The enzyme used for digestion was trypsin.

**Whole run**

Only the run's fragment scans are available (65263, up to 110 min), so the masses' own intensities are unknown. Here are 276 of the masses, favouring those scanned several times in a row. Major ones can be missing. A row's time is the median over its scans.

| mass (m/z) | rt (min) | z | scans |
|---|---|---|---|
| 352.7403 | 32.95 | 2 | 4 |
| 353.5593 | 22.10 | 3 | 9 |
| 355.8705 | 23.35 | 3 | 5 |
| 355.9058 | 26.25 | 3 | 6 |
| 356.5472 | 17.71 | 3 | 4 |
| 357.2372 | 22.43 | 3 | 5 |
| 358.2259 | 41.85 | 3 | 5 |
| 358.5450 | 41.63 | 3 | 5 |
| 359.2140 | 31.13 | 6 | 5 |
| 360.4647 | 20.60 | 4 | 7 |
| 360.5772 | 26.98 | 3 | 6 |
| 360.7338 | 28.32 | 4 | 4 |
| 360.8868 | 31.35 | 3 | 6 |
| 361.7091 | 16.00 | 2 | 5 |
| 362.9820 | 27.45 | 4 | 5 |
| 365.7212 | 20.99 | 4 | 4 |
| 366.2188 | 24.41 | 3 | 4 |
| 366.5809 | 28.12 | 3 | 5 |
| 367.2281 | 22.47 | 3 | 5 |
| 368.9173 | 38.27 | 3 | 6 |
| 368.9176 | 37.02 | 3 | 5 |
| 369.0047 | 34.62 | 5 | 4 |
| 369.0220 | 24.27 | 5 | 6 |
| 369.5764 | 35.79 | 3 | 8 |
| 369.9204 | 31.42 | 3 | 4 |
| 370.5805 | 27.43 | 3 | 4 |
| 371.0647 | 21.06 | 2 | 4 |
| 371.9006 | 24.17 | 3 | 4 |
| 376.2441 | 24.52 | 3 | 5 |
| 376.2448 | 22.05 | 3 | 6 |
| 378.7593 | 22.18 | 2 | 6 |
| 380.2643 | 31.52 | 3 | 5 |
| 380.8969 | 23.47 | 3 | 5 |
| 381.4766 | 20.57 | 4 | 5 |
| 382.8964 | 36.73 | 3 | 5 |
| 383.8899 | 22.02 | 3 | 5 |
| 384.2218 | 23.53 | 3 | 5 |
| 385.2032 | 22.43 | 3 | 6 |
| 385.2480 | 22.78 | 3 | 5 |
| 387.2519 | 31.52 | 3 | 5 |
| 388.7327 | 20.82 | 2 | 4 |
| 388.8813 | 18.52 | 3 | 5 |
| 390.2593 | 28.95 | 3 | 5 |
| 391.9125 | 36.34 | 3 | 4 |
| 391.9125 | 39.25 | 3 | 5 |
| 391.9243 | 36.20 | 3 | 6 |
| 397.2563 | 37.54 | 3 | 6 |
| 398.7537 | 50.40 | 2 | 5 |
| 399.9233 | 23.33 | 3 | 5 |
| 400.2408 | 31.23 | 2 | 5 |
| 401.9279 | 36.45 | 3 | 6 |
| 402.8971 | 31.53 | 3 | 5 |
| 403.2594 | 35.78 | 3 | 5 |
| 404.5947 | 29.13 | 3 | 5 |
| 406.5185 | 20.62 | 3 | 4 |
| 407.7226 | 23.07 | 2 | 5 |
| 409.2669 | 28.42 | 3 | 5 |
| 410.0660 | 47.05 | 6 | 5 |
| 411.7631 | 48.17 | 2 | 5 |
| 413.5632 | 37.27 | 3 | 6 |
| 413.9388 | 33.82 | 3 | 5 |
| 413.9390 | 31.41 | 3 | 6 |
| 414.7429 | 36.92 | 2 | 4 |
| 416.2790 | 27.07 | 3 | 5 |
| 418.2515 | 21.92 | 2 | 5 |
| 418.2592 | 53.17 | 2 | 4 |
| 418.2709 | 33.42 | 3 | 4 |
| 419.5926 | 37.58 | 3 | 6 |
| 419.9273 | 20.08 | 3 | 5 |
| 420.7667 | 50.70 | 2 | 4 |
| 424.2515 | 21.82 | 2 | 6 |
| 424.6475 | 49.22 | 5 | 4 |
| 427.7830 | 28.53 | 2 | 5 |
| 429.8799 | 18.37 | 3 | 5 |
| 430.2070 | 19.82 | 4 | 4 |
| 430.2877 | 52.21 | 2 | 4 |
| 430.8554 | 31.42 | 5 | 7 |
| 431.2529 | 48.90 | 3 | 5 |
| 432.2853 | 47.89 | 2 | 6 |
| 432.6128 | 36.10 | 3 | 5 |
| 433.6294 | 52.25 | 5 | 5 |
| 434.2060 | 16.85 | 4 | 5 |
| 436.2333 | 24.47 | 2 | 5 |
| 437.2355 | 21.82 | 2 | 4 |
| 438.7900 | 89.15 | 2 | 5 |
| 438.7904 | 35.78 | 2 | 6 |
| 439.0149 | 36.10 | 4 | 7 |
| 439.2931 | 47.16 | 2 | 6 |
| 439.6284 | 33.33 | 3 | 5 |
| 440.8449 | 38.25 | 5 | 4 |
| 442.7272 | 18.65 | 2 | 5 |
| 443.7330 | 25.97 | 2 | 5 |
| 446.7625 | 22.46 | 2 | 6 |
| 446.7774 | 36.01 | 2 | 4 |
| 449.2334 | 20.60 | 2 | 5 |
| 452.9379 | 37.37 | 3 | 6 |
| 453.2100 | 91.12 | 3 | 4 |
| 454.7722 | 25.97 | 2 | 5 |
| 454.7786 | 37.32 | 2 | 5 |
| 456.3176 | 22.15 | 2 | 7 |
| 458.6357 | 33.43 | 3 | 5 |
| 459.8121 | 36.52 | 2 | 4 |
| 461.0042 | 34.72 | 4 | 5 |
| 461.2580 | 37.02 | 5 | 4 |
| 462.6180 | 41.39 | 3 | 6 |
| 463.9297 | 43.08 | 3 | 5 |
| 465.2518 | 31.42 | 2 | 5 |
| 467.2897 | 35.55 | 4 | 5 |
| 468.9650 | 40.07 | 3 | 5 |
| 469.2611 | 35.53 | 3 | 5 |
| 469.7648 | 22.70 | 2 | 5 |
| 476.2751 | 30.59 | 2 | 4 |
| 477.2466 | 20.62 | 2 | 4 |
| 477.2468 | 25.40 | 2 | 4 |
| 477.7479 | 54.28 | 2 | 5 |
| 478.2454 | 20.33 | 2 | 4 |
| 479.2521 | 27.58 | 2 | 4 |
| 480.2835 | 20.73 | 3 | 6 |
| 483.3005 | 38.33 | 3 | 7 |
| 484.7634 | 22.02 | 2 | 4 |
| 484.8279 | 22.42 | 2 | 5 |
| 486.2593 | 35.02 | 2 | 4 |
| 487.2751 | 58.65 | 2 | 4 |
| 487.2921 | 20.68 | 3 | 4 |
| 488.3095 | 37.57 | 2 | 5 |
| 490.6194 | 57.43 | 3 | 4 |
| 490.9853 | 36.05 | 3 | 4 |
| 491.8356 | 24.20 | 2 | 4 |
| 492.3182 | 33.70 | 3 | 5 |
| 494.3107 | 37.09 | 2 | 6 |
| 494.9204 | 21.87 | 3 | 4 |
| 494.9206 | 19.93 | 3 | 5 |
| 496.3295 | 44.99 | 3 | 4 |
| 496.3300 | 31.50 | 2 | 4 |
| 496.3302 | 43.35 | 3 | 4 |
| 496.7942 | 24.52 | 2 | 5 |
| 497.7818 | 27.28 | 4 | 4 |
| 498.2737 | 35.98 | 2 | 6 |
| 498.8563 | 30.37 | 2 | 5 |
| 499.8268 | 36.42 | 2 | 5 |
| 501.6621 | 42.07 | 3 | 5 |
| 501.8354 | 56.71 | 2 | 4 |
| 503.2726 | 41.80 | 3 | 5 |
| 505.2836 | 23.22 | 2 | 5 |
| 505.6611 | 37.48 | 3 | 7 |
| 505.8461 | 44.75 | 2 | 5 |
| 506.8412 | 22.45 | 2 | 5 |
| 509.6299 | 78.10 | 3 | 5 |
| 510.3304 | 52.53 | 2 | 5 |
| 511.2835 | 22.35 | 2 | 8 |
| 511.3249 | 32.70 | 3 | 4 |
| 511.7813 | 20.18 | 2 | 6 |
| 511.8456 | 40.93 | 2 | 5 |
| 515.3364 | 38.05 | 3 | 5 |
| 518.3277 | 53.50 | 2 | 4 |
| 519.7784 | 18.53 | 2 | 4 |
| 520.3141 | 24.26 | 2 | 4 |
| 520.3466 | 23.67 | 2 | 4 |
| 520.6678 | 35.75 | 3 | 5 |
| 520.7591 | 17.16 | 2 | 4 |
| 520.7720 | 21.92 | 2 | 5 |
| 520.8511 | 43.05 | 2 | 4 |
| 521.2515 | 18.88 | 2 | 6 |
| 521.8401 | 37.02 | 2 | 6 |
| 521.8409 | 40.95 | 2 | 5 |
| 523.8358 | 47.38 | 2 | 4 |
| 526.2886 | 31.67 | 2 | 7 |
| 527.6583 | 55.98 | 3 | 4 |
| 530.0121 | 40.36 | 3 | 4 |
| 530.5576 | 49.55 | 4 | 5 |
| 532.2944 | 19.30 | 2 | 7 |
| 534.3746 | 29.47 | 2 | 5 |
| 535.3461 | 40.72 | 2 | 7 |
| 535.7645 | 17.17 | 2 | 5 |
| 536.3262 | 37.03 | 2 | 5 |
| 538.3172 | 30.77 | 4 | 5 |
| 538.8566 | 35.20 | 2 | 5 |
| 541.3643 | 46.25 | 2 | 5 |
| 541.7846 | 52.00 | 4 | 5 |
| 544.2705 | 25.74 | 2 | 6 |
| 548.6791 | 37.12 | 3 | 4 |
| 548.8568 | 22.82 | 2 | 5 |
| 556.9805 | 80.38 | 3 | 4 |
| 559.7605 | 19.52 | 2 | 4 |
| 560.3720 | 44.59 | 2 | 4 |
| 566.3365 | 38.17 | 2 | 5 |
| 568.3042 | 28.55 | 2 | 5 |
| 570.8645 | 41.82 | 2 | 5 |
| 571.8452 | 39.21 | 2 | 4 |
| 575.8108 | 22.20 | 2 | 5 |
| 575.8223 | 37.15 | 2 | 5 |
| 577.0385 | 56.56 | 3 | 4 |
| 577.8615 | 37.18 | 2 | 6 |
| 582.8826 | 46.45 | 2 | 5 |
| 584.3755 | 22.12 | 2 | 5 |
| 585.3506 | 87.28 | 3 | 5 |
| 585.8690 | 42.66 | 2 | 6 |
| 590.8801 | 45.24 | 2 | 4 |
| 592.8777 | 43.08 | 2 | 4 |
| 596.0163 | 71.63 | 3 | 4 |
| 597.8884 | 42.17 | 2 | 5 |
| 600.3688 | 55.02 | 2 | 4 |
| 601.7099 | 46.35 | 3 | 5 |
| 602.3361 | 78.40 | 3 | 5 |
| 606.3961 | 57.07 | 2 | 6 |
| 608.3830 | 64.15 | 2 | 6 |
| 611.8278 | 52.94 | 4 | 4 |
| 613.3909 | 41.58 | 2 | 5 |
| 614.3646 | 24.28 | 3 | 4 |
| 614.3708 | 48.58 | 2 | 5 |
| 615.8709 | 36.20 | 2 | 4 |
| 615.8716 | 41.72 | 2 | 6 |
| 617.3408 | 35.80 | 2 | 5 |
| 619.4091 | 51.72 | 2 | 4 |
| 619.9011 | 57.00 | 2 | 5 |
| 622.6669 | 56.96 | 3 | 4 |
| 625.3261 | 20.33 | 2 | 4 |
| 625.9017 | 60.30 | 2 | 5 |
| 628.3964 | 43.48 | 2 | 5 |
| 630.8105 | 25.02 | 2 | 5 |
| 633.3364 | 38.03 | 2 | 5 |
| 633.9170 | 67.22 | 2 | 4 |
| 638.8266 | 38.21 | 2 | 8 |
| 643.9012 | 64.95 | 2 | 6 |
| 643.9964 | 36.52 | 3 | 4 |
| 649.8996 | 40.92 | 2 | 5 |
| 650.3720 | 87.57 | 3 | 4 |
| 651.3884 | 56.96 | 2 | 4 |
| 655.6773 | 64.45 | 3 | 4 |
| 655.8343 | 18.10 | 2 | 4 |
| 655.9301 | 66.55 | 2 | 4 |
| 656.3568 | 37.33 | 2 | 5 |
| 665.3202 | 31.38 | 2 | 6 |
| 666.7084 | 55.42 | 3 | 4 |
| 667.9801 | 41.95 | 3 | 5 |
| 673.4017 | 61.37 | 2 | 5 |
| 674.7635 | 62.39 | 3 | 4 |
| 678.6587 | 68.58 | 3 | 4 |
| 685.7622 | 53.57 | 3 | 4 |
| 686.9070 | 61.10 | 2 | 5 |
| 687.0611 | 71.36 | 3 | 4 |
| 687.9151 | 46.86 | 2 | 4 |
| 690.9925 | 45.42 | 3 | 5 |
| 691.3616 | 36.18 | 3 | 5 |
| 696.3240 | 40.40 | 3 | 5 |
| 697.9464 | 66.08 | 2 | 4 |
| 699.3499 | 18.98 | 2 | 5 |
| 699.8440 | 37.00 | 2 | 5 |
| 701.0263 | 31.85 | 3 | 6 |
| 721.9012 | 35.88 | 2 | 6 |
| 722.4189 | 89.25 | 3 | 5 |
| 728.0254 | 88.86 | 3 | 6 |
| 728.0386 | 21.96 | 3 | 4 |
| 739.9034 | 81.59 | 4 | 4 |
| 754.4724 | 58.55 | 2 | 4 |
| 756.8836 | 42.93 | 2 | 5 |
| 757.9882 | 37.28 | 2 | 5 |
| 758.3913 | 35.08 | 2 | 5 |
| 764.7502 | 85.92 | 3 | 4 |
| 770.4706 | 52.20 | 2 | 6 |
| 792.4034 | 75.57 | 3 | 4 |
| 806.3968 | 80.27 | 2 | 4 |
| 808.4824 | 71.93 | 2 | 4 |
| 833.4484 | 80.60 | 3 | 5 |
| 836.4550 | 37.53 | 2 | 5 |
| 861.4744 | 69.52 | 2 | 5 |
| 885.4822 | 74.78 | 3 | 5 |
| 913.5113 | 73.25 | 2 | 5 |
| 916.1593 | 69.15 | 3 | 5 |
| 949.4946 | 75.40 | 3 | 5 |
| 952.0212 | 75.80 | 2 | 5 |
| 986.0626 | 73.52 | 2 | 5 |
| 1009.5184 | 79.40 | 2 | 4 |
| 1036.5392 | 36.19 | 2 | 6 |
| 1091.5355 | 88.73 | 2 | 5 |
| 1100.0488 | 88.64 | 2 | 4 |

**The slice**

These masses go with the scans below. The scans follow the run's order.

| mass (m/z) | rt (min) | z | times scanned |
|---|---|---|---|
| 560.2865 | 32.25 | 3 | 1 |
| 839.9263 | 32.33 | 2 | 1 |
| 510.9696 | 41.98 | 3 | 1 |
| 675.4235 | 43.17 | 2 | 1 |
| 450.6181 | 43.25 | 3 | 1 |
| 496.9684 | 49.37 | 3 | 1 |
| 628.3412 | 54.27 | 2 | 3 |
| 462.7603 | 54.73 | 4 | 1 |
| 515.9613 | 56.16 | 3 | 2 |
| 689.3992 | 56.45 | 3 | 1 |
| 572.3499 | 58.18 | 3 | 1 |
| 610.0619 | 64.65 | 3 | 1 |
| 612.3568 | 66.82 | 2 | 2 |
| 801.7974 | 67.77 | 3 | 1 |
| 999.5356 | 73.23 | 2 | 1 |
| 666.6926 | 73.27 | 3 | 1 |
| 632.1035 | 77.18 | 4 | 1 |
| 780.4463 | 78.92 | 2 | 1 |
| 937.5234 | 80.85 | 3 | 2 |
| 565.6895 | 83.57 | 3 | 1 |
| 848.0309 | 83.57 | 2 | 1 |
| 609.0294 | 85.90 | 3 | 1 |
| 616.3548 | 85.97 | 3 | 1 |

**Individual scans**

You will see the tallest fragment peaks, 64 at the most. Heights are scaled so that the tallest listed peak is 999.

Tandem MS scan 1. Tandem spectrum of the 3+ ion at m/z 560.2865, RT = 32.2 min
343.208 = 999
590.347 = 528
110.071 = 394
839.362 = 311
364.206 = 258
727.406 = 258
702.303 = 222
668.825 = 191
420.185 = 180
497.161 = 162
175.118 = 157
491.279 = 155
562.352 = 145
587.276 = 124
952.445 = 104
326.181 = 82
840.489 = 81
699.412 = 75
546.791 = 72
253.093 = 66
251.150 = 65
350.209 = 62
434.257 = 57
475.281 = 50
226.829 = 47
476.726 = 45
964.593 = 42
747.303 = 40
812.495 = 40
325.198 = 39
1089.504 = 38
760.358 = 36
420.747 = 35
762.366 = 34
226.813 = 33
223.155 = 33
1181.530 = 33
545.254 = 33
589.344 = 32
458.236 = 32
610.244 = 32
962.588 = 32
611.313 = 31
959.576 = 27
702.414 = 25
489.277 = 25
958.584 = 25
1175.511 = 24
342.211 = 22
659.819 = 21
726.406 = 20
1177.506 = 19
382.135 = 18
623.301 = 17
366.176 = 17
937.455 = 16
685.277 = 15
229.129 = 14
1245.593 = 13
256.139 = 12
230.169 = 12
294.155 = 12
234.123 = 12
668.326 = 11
Candidates, best first:
#1 (+304.21)-EGVHLHDEDPAR (very high, 99%)
Ion assignments:
- y1, 175.12
- y3, 343.21
- y4, 458.24
- y5, 587.28
- y6, 702.30
- y7, 839.36
- y7 2+, 420.19
- y8, 952.45
- y8 2+, 476.73
- y9, 1089.50
- y9 2+, 545.25
- y11, 1245.59
- y11 2+, 623.30
- b1, 434.26
- b2, 491.28
- b3, 590.35
- b4, 727.41
- b4 2+, 364.21
- b5, 840.49
- b5 2+, 420.75
- b6 2+, 489.28
- b7 2+, 546.79
- b8 2+, 611.31
- b9 2+, 668.83
- y2-NH3, 229.13
- y3-H2O, 325.20
- y3-NH3, 326.18
- y6-NH3, 685.28
- b9-H2O 2+, 659.82
- a3, 562.35
- a4, 699.41
- a5, 812.50
- int(HL-CO), 223.16
- int(HL), 251.15
- int(HD), 253.09
- int(GVH), 294.16
- int(LHD), 366.18
- int(HDE), 382.14
- int(HDED), 497.16
- immonium H, 110.07

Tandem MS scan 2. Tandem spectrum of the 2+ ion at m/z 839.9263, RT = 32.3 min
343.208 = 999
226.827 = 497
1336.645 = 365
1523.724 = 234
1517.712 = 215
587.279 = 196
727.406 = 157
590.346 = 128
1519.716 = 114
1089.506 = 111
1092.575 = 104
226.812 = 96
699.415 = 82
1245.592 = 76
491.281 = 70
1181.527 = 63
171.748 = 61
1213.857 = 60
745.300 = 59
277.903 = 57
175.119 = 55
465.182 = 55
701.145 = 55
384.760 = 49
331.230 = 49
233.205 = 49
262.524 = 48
The same neutral mass as scan 1, in a different charge state and at about the same time. Recurring here: scan 1's b2, b3, b4, y1, y3, y5, y9 and y11.
Candidates, best first:
#1 (+304.21)-EGVHLHDEDPAR (very high, 99%)
Ion assignments:
- y1, 175.12
- y3, 343.21
- y5, 587.28
- y9, 1089.51
- y11, 1245.59
- b2, 491.28
- b3, 590.35
- b4, 727.41
- b7, 1092.58
- b9, 1336.65
- a4, 699.42

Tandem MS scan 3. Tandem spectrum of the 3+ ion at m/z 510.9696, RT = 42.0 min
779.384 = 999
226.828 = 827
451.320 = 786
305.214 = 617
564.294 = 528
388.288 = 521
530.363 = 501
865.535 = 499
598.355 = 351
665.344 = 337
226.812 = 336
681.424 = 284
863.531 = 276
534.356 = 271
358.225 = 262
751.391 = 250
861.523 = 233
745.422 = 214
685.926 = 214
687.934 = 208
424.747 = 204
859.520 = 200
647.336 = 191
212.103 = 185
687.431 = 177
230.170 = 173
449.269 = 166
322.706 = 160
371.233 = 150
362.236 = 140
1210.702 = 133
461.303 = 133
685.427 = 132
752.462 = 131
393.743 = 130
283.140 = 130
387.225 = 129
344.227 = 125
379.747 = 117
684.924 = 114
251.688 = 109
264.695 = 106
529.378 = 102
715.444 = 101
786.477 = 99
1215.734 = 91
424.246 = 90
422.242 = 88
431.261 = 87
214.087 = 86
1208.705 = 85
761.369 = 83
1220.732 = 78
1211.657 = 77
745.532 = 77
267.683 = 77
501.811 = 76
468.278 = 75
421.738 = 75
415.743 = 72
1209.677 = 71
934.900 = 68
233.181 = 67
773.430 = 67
Candidates, best first:
#1 K(+304.21)PNAAFM(+15.99)K(+304.21) (high, 85%)
Ion assignments:
- y1, 451.32
- y2, 598.36
- y3, 745.42
- b2, 530.36
- b3 2+, 322.71
- b4, 715.44
- b4 2+, 358.23
- b5, 786.48
- b5 2+, 393.74
- y2-CH4SO, 534.36
- y3-CH4SO, 681.42
- y4-CH4SO, 752.46
- cleaved tag, 305.21

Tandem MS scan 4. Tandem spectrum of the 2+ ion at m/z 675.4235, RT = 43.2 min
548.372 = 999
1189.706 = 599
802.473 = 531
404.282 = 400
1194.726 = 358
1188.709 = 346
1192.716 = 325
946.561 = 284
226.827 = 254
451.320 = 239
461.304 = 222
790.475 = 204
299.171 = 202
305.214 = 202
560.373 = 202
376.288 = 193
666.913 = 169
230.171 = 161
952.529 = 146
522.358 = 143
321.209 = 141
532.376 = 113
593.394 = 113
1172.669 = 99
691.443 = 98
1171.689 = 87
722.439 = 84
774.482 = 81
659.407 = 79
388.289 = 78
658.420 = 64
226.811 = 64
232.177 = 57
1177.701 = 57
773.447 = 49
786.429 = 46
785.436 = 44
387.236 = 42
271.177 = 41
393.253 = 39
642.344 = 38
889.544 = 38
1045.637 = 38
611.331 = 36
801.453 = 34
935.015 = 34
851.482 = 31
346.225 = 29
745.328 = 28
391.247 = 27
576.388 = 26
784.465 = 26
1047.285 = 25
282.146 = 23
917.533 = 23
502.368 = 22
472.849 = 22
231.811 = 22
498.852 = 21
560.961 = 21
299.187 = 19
Candidates, best first:
#1 (+304.21)-VGVNQPK(+304.21) (very high, 98%)
Ion assignments:
- y1, 451.32
- y2, 548.37
- y4, 790.48
- y5, 889.54
- y6, 946.56
- b1, 404.28
- b2, 461.30
- b3, 560.37
- b5, 802.47
- y3-H2O, 658.42
- y3-NH3, 659.41
- y4-NH3, 773.45
- b5-H2O, 784.47
- a1, 376.29
- a3, 532.38
- a5, 774.48
- parent-NH3 2+, 666.91
- cleaved tag, 305.21

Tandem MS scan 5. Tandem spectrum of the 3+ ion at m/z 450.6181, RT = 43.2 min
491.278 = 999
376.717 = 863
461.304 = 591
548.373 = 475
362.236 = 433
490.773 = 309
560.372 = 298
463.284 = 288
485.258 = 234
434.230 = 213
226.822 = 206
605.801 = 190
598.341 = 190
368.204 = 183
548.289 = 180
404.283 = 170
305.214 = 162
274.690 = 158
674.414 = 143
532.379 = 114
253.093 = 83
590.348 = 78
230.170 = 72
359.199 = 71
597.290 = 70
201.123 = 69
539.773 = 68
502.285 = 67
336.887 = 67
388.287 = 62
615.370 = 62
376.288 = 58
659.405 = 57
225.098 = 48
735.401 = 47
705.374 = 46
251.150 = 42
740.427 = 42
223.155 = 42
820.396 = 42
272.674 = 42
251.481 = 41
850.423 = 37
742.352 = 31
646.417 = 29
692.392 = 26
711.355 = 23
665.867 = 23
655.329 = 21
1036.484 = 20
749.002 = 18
The same neutral mass as scan 4, at another charge and at about the same time. Recurring here: scan 4's b1, b2, b3 and y2.
Candidates, best first:
#1 (+304.21)-VGVNQPK(+304.21) (high, 95%)
Ion assignments:
- y2, 548.37
- y2 2+, 274.69
- b1, 404.28
- b2, 461.30
- b3, 560.37
- b4, 674.41
- y3-NH3, 659.41
- a1, 376.29
- a3, 532.38
- a4, 646.42
- cleaved tag, 305.21

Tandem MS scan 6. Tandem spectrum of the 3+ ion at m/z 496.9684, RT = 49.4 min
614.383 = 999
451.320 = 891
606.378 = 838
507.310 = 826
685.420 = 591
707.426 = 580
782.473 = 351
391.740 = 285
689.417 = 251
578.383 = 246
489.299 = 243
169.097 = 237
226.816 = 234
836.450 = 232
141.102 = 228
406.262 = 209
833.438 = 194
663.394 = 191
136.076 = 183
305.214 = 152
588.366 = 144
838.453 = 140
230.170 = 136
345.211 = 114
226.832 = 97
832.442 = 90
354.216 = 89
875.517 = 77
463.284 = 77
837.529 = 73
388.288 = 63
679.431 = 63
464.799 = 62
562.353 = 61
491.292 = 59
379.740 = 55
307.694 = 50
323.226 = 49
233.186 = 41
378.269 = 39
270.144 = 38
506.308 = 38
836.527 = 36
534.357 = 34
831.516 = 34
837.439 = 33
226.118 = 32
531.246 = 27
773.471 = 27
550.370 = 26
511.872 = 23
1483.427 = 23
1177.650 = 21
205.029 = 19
Candidates, best first:
#1 (+304.21)-TTVTPAYK(+304.21) (very high, 99%)
Ion assignments:
- y1, 451.32
- y2, 614.38
- y2 2+, 307.69
- y3, 685.42
- y4, 782.47
- y4 2+, 391.74
- b1, 406.26
- b2, 507.31
- b3, 606.38
- b4, 707.43
- b6, 875.52
- b2-H2O, 489.30
- b3-H2O, 588.37
- b4-H2O, 689.42
- a1, 378.27
- a3, 578.38
- a4, 679.43
- parent-NH3 3+, 491.29
- int(PA-CO), 141.10
- int(PA), 169.10
- int(TPA), 270.14
- immonium Y, 136.08
- cleaved tag, 305.21

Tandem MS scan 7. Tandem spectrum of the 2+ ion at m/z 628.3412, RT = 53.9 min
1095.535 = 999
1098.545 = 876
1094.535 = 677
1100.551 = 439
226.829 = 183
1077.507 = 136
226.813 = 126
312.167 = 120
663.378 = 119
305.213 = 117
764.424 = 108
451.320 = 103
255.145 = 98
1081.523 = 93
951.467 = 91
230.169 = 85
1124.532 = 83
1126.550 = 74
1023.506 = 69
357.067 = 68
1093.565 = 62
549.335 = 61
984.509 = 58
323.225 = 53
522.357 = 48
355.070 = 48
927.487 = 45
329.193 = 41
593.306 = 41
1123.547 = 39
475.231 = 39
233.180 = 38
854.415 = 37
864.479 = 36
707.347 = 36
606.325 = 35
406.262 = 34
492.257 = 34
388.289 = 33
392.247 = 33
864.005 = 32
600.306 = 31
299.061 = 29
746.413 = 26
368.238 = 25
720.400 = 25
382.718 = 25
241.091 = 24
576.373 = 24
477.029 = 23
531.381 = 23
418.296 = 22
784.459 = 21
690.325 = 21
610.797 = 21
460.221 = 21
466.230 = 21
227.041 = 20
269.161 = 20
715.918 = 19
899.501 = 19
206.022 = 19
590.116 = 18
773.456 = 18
Candidates, best first:
#1 (+304.21)-PFNTYGPR (high, 90%)
Ion assignments:
- y3, 329.19
- y4, 492.26
- y5, 593.31
- y6, 707.35
- y7, 854.42
- b2, 549.34
- b3, 663.38
- b4, 764.42
- b5, 927.49
- b6, 984.51
- y2-NH3, 255.15
- y3-NH3, 312.17
- y4-NH3, 475.23
- y6-NH3, 690.33
- b4-H2O, 746.41
- cleaved tag, 305.21

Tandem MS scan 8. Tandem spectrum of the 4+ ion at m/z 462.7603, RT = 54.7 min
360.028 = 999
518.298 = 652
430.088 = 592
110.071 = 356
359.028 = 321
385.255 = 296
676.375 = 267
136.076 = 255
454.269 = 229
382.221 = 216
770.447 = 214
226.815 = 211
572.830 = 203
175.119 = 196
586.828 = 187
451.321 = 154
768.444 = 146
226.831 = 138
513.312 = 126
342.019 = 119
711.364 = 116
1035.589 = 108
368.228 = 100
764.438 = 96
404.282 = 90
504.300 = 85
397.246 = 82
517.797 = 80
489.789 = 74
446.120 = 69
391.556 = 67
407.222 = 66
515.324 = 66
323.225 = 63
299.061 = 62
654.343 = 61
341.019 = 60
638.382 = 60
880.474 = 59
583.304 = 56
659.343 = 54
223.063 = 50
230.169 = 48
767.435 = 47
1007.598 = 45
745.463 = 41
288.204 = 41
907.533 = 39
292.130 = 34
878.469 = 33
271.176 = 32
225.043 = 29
Candidates, best first:
#1 (+304.21)-RAFLDAGHYQPLR (very high, 99%)
Ion assignments:
- y1, 175.12
- y2, 288.20
- y3, 385.26
- y4, 513.31
- y5, 676.38
- y6 2+, 407.22
- b5, 907.53
- b5 2+, 454.27
- b6 2+, 489.79
- b7, 1035.59
- b7 2+, 518.30
- b8 2+, 586.83
- b8 3+, 391.56
- y2-NH3, 271.18
- y3-NH3, 368.23
- b2-NH3, 515.32
- a7, 1007.60
- int(YQ), 292.13
- immonium H, 110.07
- immonium Y, 136.08

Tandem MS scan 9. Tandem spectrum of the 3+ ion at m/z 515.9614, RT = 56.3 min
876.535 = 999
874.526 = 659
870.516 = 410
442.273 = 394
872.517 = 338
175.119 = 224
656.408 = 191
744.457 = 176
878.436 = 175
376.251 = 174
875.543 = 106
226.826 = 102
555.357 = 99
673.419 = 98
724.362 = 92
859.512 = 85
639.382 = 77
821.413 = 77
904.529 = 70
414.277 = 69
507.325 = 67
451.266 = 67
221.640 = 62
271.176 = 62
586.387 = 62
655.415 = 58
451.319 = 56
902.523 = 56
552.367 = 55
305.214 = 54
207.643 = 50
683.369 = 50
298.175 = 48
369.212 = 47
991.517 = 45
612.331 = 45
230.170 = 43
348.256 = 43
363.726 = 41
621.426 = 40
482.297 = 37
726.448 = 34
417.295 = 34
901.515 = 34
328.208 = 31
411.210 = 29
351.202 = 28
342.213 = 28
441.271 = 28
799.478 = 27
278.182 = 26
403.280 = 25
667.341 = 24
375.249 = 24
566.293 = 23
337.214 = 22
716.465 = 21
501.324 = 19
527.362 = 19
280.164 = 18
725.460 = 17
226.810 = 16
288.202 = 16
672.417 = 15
Candidates, best first:
#1 (+304.21)-HLLGPGTDIYR (very high, 98%)
Ion assignments:
- y1, 175.12
- y3, 451.27
- y4, 566.29
- y5, 667.34
- y6, 724.36
- y7, 821.41
- y7 2+, 411.21
- y8, 878.44
- y9, 991.52
- b1, 442.27
- b1 2+, 221.64
- b2, 555.36
- b2 2+, 278.18
- b4, 725.46
- a1, 414.28
- a2, 527.36
- cleaved tag, 305.21

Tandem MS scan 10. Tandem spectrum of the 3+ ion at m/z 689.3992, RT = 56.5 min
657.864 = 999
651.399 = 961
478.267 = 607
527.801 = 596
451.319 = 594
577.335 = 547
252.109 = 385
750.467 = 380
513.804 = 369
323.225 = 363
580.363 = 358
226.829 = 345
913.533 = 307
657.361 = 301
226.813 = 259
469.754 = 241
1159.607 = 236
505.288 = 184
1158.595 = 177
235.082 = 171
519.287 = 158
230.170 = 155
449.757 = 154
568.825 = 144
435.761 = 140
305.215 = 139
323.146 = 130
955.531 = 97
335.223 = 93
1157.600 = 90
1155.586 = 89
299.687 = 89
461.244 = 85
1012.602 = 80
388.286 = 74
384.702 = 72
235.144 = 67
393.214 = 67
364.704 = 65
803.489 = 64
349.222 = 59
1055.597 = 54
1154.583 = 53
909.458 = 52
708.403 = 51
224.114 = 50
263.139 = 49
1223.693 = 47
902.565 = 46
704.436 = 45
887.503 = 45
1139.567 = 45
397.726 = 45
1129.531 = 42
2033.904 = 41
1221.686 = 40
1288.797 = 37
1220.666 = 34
Candidates, best first:
#1 (+304.21)-NHATGLGVVYVAEK(+304.21) (very high, 99%)
Ion assignments:
- y1, 451.32
- y2, 580.36
- y3, 651.40
- y4, 750.47
- y5, 913.53
- y6, 1012.60
- b4 2+, 364.70
- b5 2+, 393.21
- b6 2+, 449.76
- b7, 955.53
- b7 2+, 478.27
- b8 2+, 527.80
- b9 2+, 577.34
- b11 2+, 708.40
- b5-NH3 2+, 384.70
- b7-NH3 2+, 469.75
- b8-NH3 2+, 519.29
- b9-NH3 2+, 568.83
- int(VY-CO), 235.14
- int(VY), 263.14
- cleaved tag, 305.22

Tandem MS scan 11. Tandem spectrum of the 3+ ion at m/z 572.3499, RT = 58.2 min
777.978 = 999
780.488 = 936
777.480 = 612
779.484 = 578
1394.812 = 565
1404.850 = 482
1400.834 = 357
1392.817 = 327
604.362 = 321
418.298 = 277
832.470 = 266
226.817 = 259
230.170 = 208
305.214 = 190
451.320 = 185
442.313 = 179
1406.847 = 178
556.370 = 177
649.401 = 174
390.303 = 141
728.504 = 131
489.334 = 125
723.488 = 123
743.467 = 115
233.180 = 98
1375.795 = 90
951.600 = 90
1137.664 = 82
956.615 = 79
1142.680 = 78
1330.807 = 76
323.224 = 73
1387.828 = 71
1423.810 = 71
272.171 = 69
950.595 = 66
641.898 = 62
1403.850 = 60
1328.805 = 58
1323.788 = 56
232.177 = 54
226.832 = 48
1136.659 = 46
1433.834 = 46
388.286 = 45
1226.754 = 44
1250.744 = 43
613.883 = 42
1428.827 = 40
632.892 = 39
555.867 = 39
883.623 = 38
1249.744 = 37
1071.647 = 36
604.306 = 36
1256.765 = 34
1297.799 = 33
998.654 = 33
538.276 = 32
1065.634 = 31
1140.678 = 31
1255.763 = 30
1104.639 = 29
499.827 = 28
Candidates, best first:
#1 (+304.21)-SPPMDK(+304.21)K(+304.21) (high, 90%)
Ion assignments:
- y1, 451.32
- y2, 883.62
- y2 2+, 442.31
- y3, 998.65
- y3 2+, 499.83
- y5, 1226.75
- y5 2+, 613.88
- y6, 1323.79
- cleaved tag, 305.21

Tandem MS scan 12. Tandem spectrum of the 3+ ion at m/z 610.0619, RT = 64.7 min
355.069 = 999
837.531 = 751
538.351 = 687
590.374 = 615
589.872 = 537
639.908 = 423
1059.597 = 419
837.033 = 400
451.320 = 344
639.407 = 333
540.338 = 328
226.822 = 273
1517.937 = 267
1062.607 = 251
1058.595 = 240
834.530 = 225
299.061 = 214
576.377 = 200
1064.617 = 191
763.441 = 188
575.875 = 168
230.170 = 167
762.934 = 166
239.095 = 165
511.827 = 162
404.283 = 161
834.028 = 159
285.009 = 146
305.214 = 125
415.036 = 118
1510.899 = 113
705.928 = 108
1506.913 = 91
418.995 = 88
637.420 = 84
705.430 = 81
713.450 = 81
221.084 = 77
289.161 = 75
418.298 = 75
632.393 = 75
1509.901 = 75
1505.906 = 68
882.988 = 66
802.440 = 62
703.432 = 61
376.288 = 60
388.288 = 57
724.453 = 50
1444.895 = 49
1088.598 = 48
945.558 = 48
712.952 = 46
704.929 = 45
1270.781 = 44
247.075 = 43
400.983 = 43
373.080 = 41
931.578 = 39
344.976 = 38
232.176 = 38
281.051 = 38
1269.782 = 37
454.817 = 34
Candidates, best first:
#1 (+304.21)-VVEALEK(+304.21)K(+304.21) (high, 90%)
Ion assignments:
- y1, 451.32
- y7 2+, 712.95
- b1, 404.28
- b3, 632.39
- b4, 703.43
- b6, 945.56
- a1, 376.29
- cleaved tag, 305.21

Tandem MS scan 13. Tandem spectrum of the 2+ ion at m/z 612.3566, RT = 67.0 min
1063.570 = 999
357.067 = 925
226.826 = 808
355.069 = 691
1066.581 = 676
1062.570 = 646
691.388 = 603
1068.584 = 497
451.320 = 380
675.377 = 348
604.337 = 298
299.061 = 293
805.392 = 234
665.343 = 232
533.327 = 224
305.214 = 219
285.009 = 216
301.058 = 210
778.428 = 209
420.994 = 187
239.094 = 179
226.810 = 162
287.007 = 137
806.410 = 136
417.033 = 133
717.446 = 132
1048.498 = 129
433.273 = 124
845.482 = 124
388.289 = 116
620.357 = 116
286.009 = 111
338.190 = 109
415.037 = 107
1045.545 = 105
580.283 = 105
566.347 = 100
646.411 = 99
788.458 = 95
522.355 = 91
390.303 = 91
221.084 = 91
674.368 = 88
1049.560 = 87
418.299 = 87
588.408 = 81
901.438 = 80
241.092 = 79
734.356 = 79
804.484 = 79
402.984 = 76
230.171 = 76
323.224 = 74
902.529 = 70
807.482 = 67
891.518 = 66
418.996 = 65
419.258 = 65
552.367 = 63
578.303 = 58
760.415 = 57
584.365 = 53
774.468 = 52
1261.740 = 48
Candidates, best first:
#1 (+304.21)-IDLAGQFR (high, 90%)
Ion assignments:
- y5, 578.30
- y6, 691.39
- y7, 806.41
- b1, 418.30
- b2, 533.33
- b3, 646.41
- b4, 717.45
- b5, 774.47
- b6, 902.53
- y6-NH3, 674.37
- a1, 390.30
- cleaved tag, 305.21

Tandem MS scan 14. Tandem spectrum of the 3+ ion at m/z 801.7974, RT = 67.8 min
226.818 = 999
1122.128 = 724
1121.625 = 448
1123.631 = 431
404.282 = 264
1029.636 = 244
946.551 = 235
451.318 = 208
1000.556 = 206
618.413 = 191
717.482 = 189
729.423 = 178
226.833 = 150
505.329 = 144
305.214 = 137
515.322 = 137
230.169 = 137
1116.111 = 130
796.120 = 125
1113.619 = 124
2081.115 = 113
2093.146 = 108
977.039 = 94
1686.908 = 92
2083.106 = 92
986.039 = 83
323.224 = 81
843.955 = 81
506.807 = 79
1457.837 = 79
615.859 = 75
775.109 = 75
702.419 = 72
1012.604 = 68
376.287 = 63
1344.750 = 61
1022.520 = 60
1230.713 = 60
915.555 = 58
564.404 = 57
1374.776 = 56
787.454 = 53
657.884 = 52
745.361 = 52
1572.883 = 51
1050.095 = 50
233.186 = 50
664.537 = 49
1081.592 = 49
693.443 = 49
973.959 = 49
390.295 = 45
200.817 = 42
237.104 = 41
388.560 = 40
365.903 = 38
Candidates, best first:
#1 (+304.21)-VTLVNDINSNPPLRDK(+304.21) (very high, 99%)
Ion assignments:
- y1, 451.32
- y6, 1029.64
- y6 2+, 515.32
- y8, 1230.71
- y8 2+, 615.86
- y9, 1344.75
- y10, 1457.84
- y10 2+, 729.42
- y12, 1686.91
- y12 2+, 843.96
- y15 2+, 1000.56
- b1, 404.28
- b2, 505.33
- b3, 618.41
- b4, 717.48
- b6, 946.55
- b15 2+, 977.04
- y5-NH3, 915.56
- y6-NH3, 1012.60
- y6-NH3 2+, 506.81
- a1, 376.29
- parent-NH3 3+, 796.12
- cleaved tag, 305.21

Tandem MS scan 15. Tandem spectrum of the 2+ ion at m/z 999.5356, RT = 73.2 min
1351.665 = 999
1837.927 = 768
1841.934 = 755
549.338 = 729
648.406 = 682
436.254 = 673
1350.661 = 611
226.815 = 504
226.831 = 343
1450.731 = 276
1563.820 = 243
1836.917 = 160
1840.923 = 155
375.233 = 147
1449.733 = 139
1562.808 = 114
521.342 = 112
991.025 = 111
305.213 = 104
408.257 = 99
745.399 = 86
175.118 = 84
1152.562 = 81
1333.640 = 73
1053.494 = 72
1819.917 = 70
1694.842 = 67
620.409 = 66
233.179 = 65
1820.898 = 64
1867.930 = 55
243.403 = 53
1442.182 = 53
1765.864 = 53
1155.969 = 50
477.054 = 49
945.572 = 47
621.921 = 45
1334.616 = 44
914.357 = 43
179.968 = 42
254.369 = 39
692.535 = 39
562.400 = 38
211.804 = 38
Candidates, best first:
#1 (+304.21)-MIVPTVNNSYAESLR (very high, 99%)
Ion assignments:
- y1, 175.12
- y3, 375.23
- y9, 1053.49
- y10, 1152.56
- y12, 1350.66
- y13, 1449.73
- y14, 1562.81
- b1, 436.25
- b2, 549.34
- b3, 648.41
- b6, 945.57
- y12-NH3, 1333.64
- a1, 408.26
- a2, 521.34
- a3, 620.41
- parent-NH3 2+, 991.03
- cleaved tag, 305.21
- y12 isotope, 1351.67

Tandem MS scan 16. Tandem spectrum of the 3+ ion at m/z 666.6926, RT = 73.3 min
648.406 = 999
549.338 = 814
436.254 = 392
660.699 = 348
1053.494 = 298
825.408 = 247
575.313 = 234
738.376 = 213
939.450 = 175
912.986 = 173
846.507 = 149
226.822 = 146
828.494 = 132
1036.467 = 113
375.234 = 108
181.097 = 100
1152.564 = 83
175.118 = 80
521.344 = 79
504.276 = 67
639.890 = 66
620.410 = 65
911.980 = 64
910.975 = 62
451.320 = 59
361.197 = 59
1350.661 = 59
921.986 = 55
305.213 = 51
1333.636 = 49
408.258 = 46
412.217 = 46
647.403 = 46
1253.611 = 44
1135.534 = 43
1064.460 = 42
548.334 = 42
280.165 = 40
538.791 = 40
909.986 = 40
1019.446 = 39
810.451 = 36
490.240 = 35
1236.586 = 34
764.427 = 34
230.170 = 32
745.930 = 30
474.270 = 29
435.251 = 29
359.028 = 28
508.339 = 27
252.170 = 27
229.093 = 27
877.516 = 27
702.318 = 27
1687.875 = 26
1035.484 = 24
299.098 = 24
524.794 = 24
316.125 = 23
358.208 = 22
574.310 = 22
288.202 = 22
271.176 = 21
Same neutral mass as scan 15, in a different charge state and at about the same time. Recurring here: that scan's b1, b2, b3, y1, y3, y9, y10 and y12.
Candidates, best first:
#1 (+304.21)-MIVPTVNNSYAESLR (very high, 99%)
Ion assignments:
- y1, 175.12
- y2, 288.20
- y3, 375.23
- y4, 504.28
- y5, 575.31
- y6, 738.38
- y7, 825.41
- y8, 939.45
- y9, 1053.49
- y10, 1152.56
- y11, 1253.61
- y12, 1350.66
- b1, 436.25
- b2, 549.34
- b3, 648.41
- b5, 846.51
- y2-NH3, 271.18
- y3-NH3, 358.21
- y9-H2O, 1035.48
- y9-NH3, 1036.47
- y10-NH3, 1135.53
- y11-NH3, 1236.59
- y12-NH3, 1333.64
- b5-H2O, 828.49
- a1, 408.26
- a2, 521.34
- a3, 620.41
- int(NN), 229.09
- int(NNS), 316.13
- int(PTVN), 412.22
- cleaved tag, 305.21

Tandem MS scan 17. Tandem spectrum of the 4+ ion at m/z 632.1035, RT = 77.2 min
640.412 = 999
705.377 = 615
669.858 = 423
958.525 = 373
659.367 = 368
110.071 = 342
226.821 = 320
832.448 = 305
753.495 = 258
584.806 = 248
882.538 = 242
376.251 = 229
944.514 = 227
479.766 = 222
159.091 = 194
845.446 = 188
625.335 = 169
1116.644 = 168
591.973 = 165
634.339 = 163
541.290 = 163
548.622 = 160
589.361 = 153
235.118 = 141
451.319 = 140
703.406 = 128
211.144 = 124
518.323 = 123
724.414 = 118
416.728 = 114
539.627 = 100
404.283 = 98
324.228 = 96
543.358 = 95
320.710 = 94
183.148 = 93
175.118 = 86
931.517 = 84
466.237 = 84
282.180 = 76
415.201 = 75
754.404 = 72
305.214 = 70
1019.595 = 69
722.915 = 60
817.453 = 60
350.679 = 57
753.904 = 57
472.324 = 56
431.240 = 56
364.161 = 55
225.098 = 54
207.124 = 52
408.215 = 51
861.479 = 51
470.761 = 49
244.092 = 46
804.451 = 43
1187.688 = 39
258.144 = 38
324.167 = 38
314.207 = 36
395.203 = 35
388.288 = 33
Candidates, best first:
#1 (+304.21)-APGEWVHSVAAPHELPALLAR (very high, 99%)
Ion assignments:
- y1, 175.12
- y4, 472.32
- y5, 543.36
- y6, 640.41
- y6 2+, 320.71
- y7, 753.50
- y8, 882.54
- y9, 1019.60
- y10, 1116.64
- y11, 1187.69
- y14 2+, 722.92
- b1, 376.25
- b4, 659.37
- b5, 845.45
- b6, 944.51
- b7 2+, 541.29
- b8 2+, 584.81
- b9 2+, 634.34
- b10 2+, 669.86
- b11 2+, 705.38
- b12 2+, 753.90
- b13 3+, 548.62
- b9-H2O 2+, 625.34
- a5, 817.45
- int(LP-CO), 183.15
- int(PH-CO), 207.12
- int(LP), 211.14
- int(HS), 225.10
- int(PH), 235.12
- int(SVA), 258.14
- int(LPA), 282.18
- int(VHS), 324.17
- int(PHE), 364.16
- int(HSVA), 395.20
- immonium H, 110.07
- immonium W, 159.09
- cleaved tag, 305.21
- b12 2+ isotope, 754.40

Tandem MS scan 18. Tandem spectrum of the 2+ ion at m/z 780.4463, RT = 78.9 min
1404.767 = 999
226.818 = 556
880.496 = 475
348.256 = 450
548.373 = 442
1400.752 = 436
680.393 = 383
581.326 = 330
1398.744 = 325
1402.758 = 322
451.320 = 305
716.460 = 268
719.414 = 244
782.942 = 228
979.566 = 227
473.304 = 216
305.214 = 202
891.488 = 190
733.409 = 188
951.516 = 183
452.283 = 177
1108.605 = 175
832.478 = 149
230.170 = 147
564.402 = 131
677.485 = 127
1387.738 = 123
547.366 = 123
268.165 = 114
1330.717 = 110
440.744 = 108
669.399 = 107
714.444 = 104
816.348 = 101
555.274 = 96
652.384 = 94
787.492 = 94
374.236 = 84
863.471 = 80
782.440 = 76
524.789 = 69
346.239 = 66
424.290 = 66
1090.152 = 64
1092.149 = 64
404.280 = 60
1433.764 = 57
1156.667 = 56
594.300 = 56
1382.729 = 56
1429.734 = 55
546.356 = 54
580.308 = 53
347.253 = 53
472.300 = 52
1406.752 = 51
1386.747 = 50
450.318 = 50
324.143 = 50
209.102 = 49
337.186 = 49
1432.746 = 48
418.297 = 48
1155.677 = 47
Candidates, best first:
#1 (+304.21)-FEVPNPNGLLR (high, 90%)
Ion assignments:
- y6, 669.40
- y8, 880.50
- y9, 979.57
- y10, 1108.61
- b1, 452.28
- b2, 581.33
- b3, 680.39
- b5, 891.49
- y6-NH3, 652.38
- y8-NH3, 863.47
- a1, 424.29
- cleaved tag, 305.21

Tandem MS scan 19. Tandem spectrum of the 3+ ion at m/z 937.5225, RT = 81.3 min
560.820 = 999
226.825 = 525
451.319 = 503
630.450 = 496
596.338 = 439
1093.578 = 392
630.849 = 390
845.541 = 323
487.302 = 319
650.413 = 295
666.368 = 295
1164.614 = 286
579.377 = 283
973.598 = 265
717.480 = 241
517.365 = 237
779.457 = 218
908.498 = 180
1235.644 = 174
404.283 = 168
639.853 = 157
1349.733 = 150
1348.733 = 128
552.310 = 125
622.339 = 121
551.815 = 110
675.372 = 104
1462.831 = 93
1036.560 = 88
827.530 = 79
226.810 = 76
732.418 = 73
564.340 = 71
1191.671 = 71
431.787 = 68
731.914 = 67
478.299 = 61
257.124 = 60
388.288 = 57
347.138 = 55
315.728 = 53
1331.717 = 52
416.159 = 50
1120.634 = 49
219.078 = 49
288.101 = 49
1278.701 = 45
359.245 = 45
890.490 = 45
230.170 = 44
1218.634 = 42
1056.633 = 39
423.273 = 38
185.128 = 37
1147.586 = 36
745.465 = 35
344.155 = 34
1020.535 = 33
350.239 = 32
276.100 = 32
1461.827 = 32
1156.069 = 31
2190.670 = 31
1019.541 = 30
Candidates, best first:
#1 (+304.21)-VILSQQM(+15.99)ASAIIAAGQEEAQK(+304.21) (very high, 99%)
Ion assignments:
- y1, 451.32
- y2, 579.38
- y3, 650.41
- y4, 779.46
- y5, 908.50
- y6, 1036.56
- y7, 1093.58
- y8, 1164.61
- y9, 1235.64
- y10, 1348.73
- y11, 1461.83
- b1, 404.28
- b2, 517.37
- b3, 630.45
- b4, 717.48
- b5, 845.54
- b6, 973.60
- b7, 1120.63
- b8, 1191.67
- b9, 1278.70
- b10, 1349.73
- b11, 1462.83
- y5-H2O, 890.49
- y9-NH3, 1218.63
- b5-H2O, 827.53
- b7-CH4SO, 1056.63
- b10-H2O, 1331.72
- int(AI), 185.13
- int(M(+15.99)A), 219.08
- int(QQ), 257.12
- int(QM(+15.99)), 276.10
- int(SQQ), 344.16
- int(QM(+15.99)A), 347.14

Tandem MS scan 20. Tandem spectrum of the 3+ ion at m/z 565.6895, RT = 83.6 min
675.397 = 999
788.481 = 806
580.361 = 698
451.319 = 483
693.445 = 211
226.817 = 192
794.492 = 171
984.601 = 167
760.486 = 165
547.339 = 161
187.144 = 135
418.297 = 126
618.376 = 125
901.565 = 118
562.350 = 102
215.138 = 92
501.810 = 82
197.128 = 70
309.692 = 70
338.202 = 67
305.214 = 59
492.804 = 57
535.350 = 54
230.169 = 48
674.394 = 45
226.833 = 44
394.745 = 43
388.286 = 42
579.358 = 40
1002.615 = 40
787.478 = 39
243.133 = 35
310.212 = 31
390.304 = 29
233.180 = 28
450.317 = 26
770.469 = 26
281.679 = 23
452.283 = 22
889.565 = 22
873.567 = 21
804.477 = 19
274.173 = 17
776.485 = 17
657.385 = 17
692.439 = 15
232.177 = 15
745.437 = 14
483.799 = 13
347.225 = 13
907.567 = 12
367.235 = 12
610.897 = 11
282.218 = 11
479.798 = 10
Candidates, best first:
#1 (+304.21)-IEAGLLTLEK(+304.21) (very high, 99%)
Ion assignments:
- y1, 451.32
- y2, 580.36
- y3, 693.45
- y3 2+, 347.23
- y4, 794.49
- b1, 418.30
- b2, 547.34
- b3, 618.38
- b4, 675.40
- b5, 788.48
- b6, 901.57
- b7, 1002.62
- y2-H2O, 562.35
- y2-H2O 2+, 281.68
- y4-H2O, 776.49
- y5-H2O, 889.57
- b4-H2O, 657.39
- b5-H2O, 770.47
- b7-H2O, 984.60
- a1, 390.30
- a5, 760.49
- a6, 873.57
- int(LT-CO), 187.14
- int(LT-H2O), 197.13
- int(LT), 215.14
- int(LE), 243.13
- cleaved tag, 305.21

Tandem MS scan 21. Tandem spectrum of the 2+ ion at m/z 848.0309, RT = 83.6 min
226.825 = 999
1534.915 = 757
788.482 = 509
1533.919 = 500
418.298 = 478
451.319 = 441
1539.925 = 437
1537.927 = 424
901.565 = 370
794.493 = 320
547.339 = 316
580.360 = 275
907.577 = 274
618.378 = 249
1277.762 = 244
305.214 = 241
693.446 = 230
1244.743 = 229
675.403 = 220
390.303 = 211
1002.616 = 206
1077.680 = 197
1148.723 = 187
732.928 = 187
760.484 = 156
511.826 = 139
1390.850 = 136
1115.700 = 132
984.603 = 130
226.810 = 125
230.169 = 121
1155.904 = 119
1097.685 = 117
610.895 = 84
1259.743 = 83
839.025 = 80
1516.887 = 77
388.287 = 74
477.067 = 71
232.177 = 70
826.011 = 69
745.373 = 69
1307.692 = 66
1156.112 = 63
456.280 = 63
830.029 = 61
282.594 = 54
The same neutral mass as scan 20, in a different charge state and at about the same time. The peaks in common include scan 20's b4, b5, b6, b7, y1, y2, y3 and y4.
Candidates, best first:
#1 (+304.21)-IEAGLLTLEK(+304.21) (very high, 99%)
Ion assignments:
- y1, 451.32
- y2, 580.36
- y3, 693.45
- y4, 794.49
- y5, 907.58
- y7, 1077.68
- y8, 1148.72
- y9, 1277.76
- b1, 418.30
- b2, 547.34
- b3, 618.38
- b4, 675.40
- b5, 788.48
- b6, 901.57
- b7, 1002.62
- b8, 1115.70
- b9, 1244.74
- y9-H2O, 1259.74
- b7-H2O, 984.60
- b8-H2O, 1097.69
- a1, 390.30
- a5, 760.48
- parent-H2O 2+, 839.03
- cleaved tag, 305.21

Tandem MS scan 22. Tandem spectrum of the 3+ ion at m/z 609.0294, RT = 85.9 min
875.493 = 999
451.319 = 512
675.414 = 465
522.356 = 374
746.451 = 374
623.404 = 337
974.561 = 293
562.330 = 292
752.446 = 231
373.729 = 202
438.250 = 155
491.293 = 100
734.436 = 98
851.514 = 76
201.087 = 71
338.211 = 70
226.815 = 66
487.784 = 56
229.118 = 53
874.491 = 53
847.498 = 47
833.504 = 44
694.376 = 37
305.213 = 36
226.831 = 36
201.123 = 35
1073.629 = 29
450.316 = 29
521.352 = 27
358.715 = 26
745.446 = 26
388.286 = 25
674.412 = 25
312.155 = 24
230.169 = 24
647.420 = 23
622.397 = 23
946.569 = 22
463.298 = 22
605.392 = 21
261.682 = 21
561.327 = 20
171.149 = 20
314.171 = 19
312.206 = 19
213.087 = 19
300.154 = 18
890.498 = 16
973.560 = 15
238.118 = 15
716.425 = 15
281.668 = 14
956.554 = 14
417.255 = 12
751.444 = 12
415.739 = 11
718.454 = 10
Candidates, best first:
#1 (+304.21)-WALAEVVETAK(+304.21) (very high, 99%)
Ion assignments:
- y1, 451.32
- y2, 522.36
- y2 2+, 261.68
- y3, 623.40
- y3 2+, 312.21
- y4, 752.45
- y5, 851.51
- b1, 491.29
- b2, 562.33
- b3, 675.41
- b4, 746.45
- b5, 875.49
- b6, 974.56
- b7, 1073.63
- y3-H2O, 605.39
- y4-H2O, 734.44
- y5-H2O, 833.50
- y5-H2O 2+, 417.26
- b6-H2O, 956.55
- a1, 463.30
- a3, 647.42
- a4, 718.45
- a5, 847.50
- a6, 946.57
- int(AE), 201.09
- int(EV-CO), 201.12
- int(EV), 229.12
- int(AEV), 300.15
- int(LAE), 314.17
- cleaved tag, 305.21

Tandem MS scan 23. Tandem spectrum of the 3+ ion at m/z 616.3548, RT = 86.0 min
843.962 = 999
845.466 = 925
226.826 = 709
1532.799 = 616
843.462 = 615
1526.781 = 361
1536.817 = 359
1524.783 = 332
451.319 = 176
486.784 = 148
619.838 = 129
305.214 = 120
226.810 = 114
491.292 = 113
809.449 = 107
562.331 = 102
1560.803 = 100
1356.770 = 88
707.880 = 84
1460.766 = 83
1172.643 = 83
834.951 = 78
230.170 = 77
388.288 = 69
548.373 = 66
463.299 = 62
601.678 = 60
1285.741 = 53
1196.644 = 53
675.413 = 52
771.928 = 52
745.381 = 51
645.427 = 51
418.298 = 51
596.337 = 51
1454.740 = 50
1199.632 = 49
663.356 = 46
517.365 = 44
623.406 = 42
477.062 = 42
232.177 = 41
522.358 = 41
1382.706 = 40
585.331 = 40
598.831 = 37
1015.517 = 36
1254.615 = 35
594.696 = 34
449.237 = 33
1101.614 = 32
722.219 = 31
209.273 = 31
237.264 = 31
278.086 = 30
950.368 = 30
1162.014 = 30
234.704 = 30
Candidates, best first:
#1 (+304.21)-WALAEVVETAK(+304.21) with a sodium ion in place of a proton (+21.982 Da) (unlocalised) (low, 40%)
Ion assignments:
- y1, 451.32
- y2, 522.36
- y3, 623.41
- y6 2+, 486.78
- y7, 1101.61
- y8, 1172.64
- y9, 1285.74
- y10, 1356.77
- b1, 491.29
- b2, 562.33
- b3, 675.41
- a1, 463.30
- cleaved tag, 305.21

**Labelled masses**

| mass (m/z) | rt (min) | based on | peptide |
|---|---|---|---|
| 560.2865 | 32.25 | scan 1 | (+304.21)-EGVHLHDEDPAR |
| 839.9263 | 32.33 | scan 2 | (+304.21)-EGVHLHDEDPAR |
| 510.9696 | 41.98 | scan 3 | K(+304.21)PNAAFM(+15.99)K(+304.21) |
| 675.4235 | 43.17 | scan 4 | (+304.21)-VGVNQPK(+304.21) |
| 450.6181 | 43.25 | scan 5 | (+304.21)-VGVNQPK(+304.21) |
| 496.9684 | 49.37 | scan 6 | (+304.21)-TTVTPAYK(+304.21) |
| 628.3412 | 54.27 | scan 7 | (+304.21)-PFNTYGPR |
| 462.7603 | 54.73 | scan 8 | (+304.21)-RAFLDAGHYQPLR |
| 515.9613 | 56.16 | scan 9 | (+304.21)-HLLGPGTDIYR |
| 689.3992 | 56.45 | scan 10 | (+304.21)-NHATGLGVVYVAEK(+304.21) |
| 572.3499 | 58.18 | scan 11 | (+304.21)-SPPMDK(+304.21)K(+304.21) |
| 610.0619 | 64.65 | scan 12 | (+304.21)-VVEALEK(+304.21)K(+304.21) |
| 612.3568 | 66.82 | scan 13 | (+304.21)-IDLAGQFR |
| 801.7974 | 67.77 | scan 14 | (+304.21)-VTLVNDINSNPPLRDK(+304.21) |
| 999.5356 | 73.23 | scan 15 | (+304.21)-MIVPTVNNSYAESLR |
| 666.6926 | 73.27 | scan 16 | (+304.21)-MIVPTVNNSYAESLR |
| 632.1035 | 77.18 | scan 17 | (+304.21)-APGEWVHSVAAPHELPALLAR |
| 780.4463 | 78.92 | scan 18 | (+304.21)-FEVPNPNGLLR |
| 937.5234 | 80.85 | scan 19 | (+304.21)-VILSQQM(+15.99)ASAIIAAGQEEAQK(+304.21) |
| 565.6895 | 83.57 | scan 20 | (+304.21)-IEAGLLTLEK(+304.21) |
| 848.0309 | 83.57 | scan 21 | (+304.21)-IEAGLLTLEK(+304.21) |
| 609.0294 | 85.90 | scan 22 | (+304.21)-WALAEVVETAK(+304.21) |
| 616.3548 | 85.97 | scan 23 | (+304.21)-WALAEVVETAK(+304.21) plus a sodium ion in place of a proton (+21.982 Da), site not determined (only a guess) |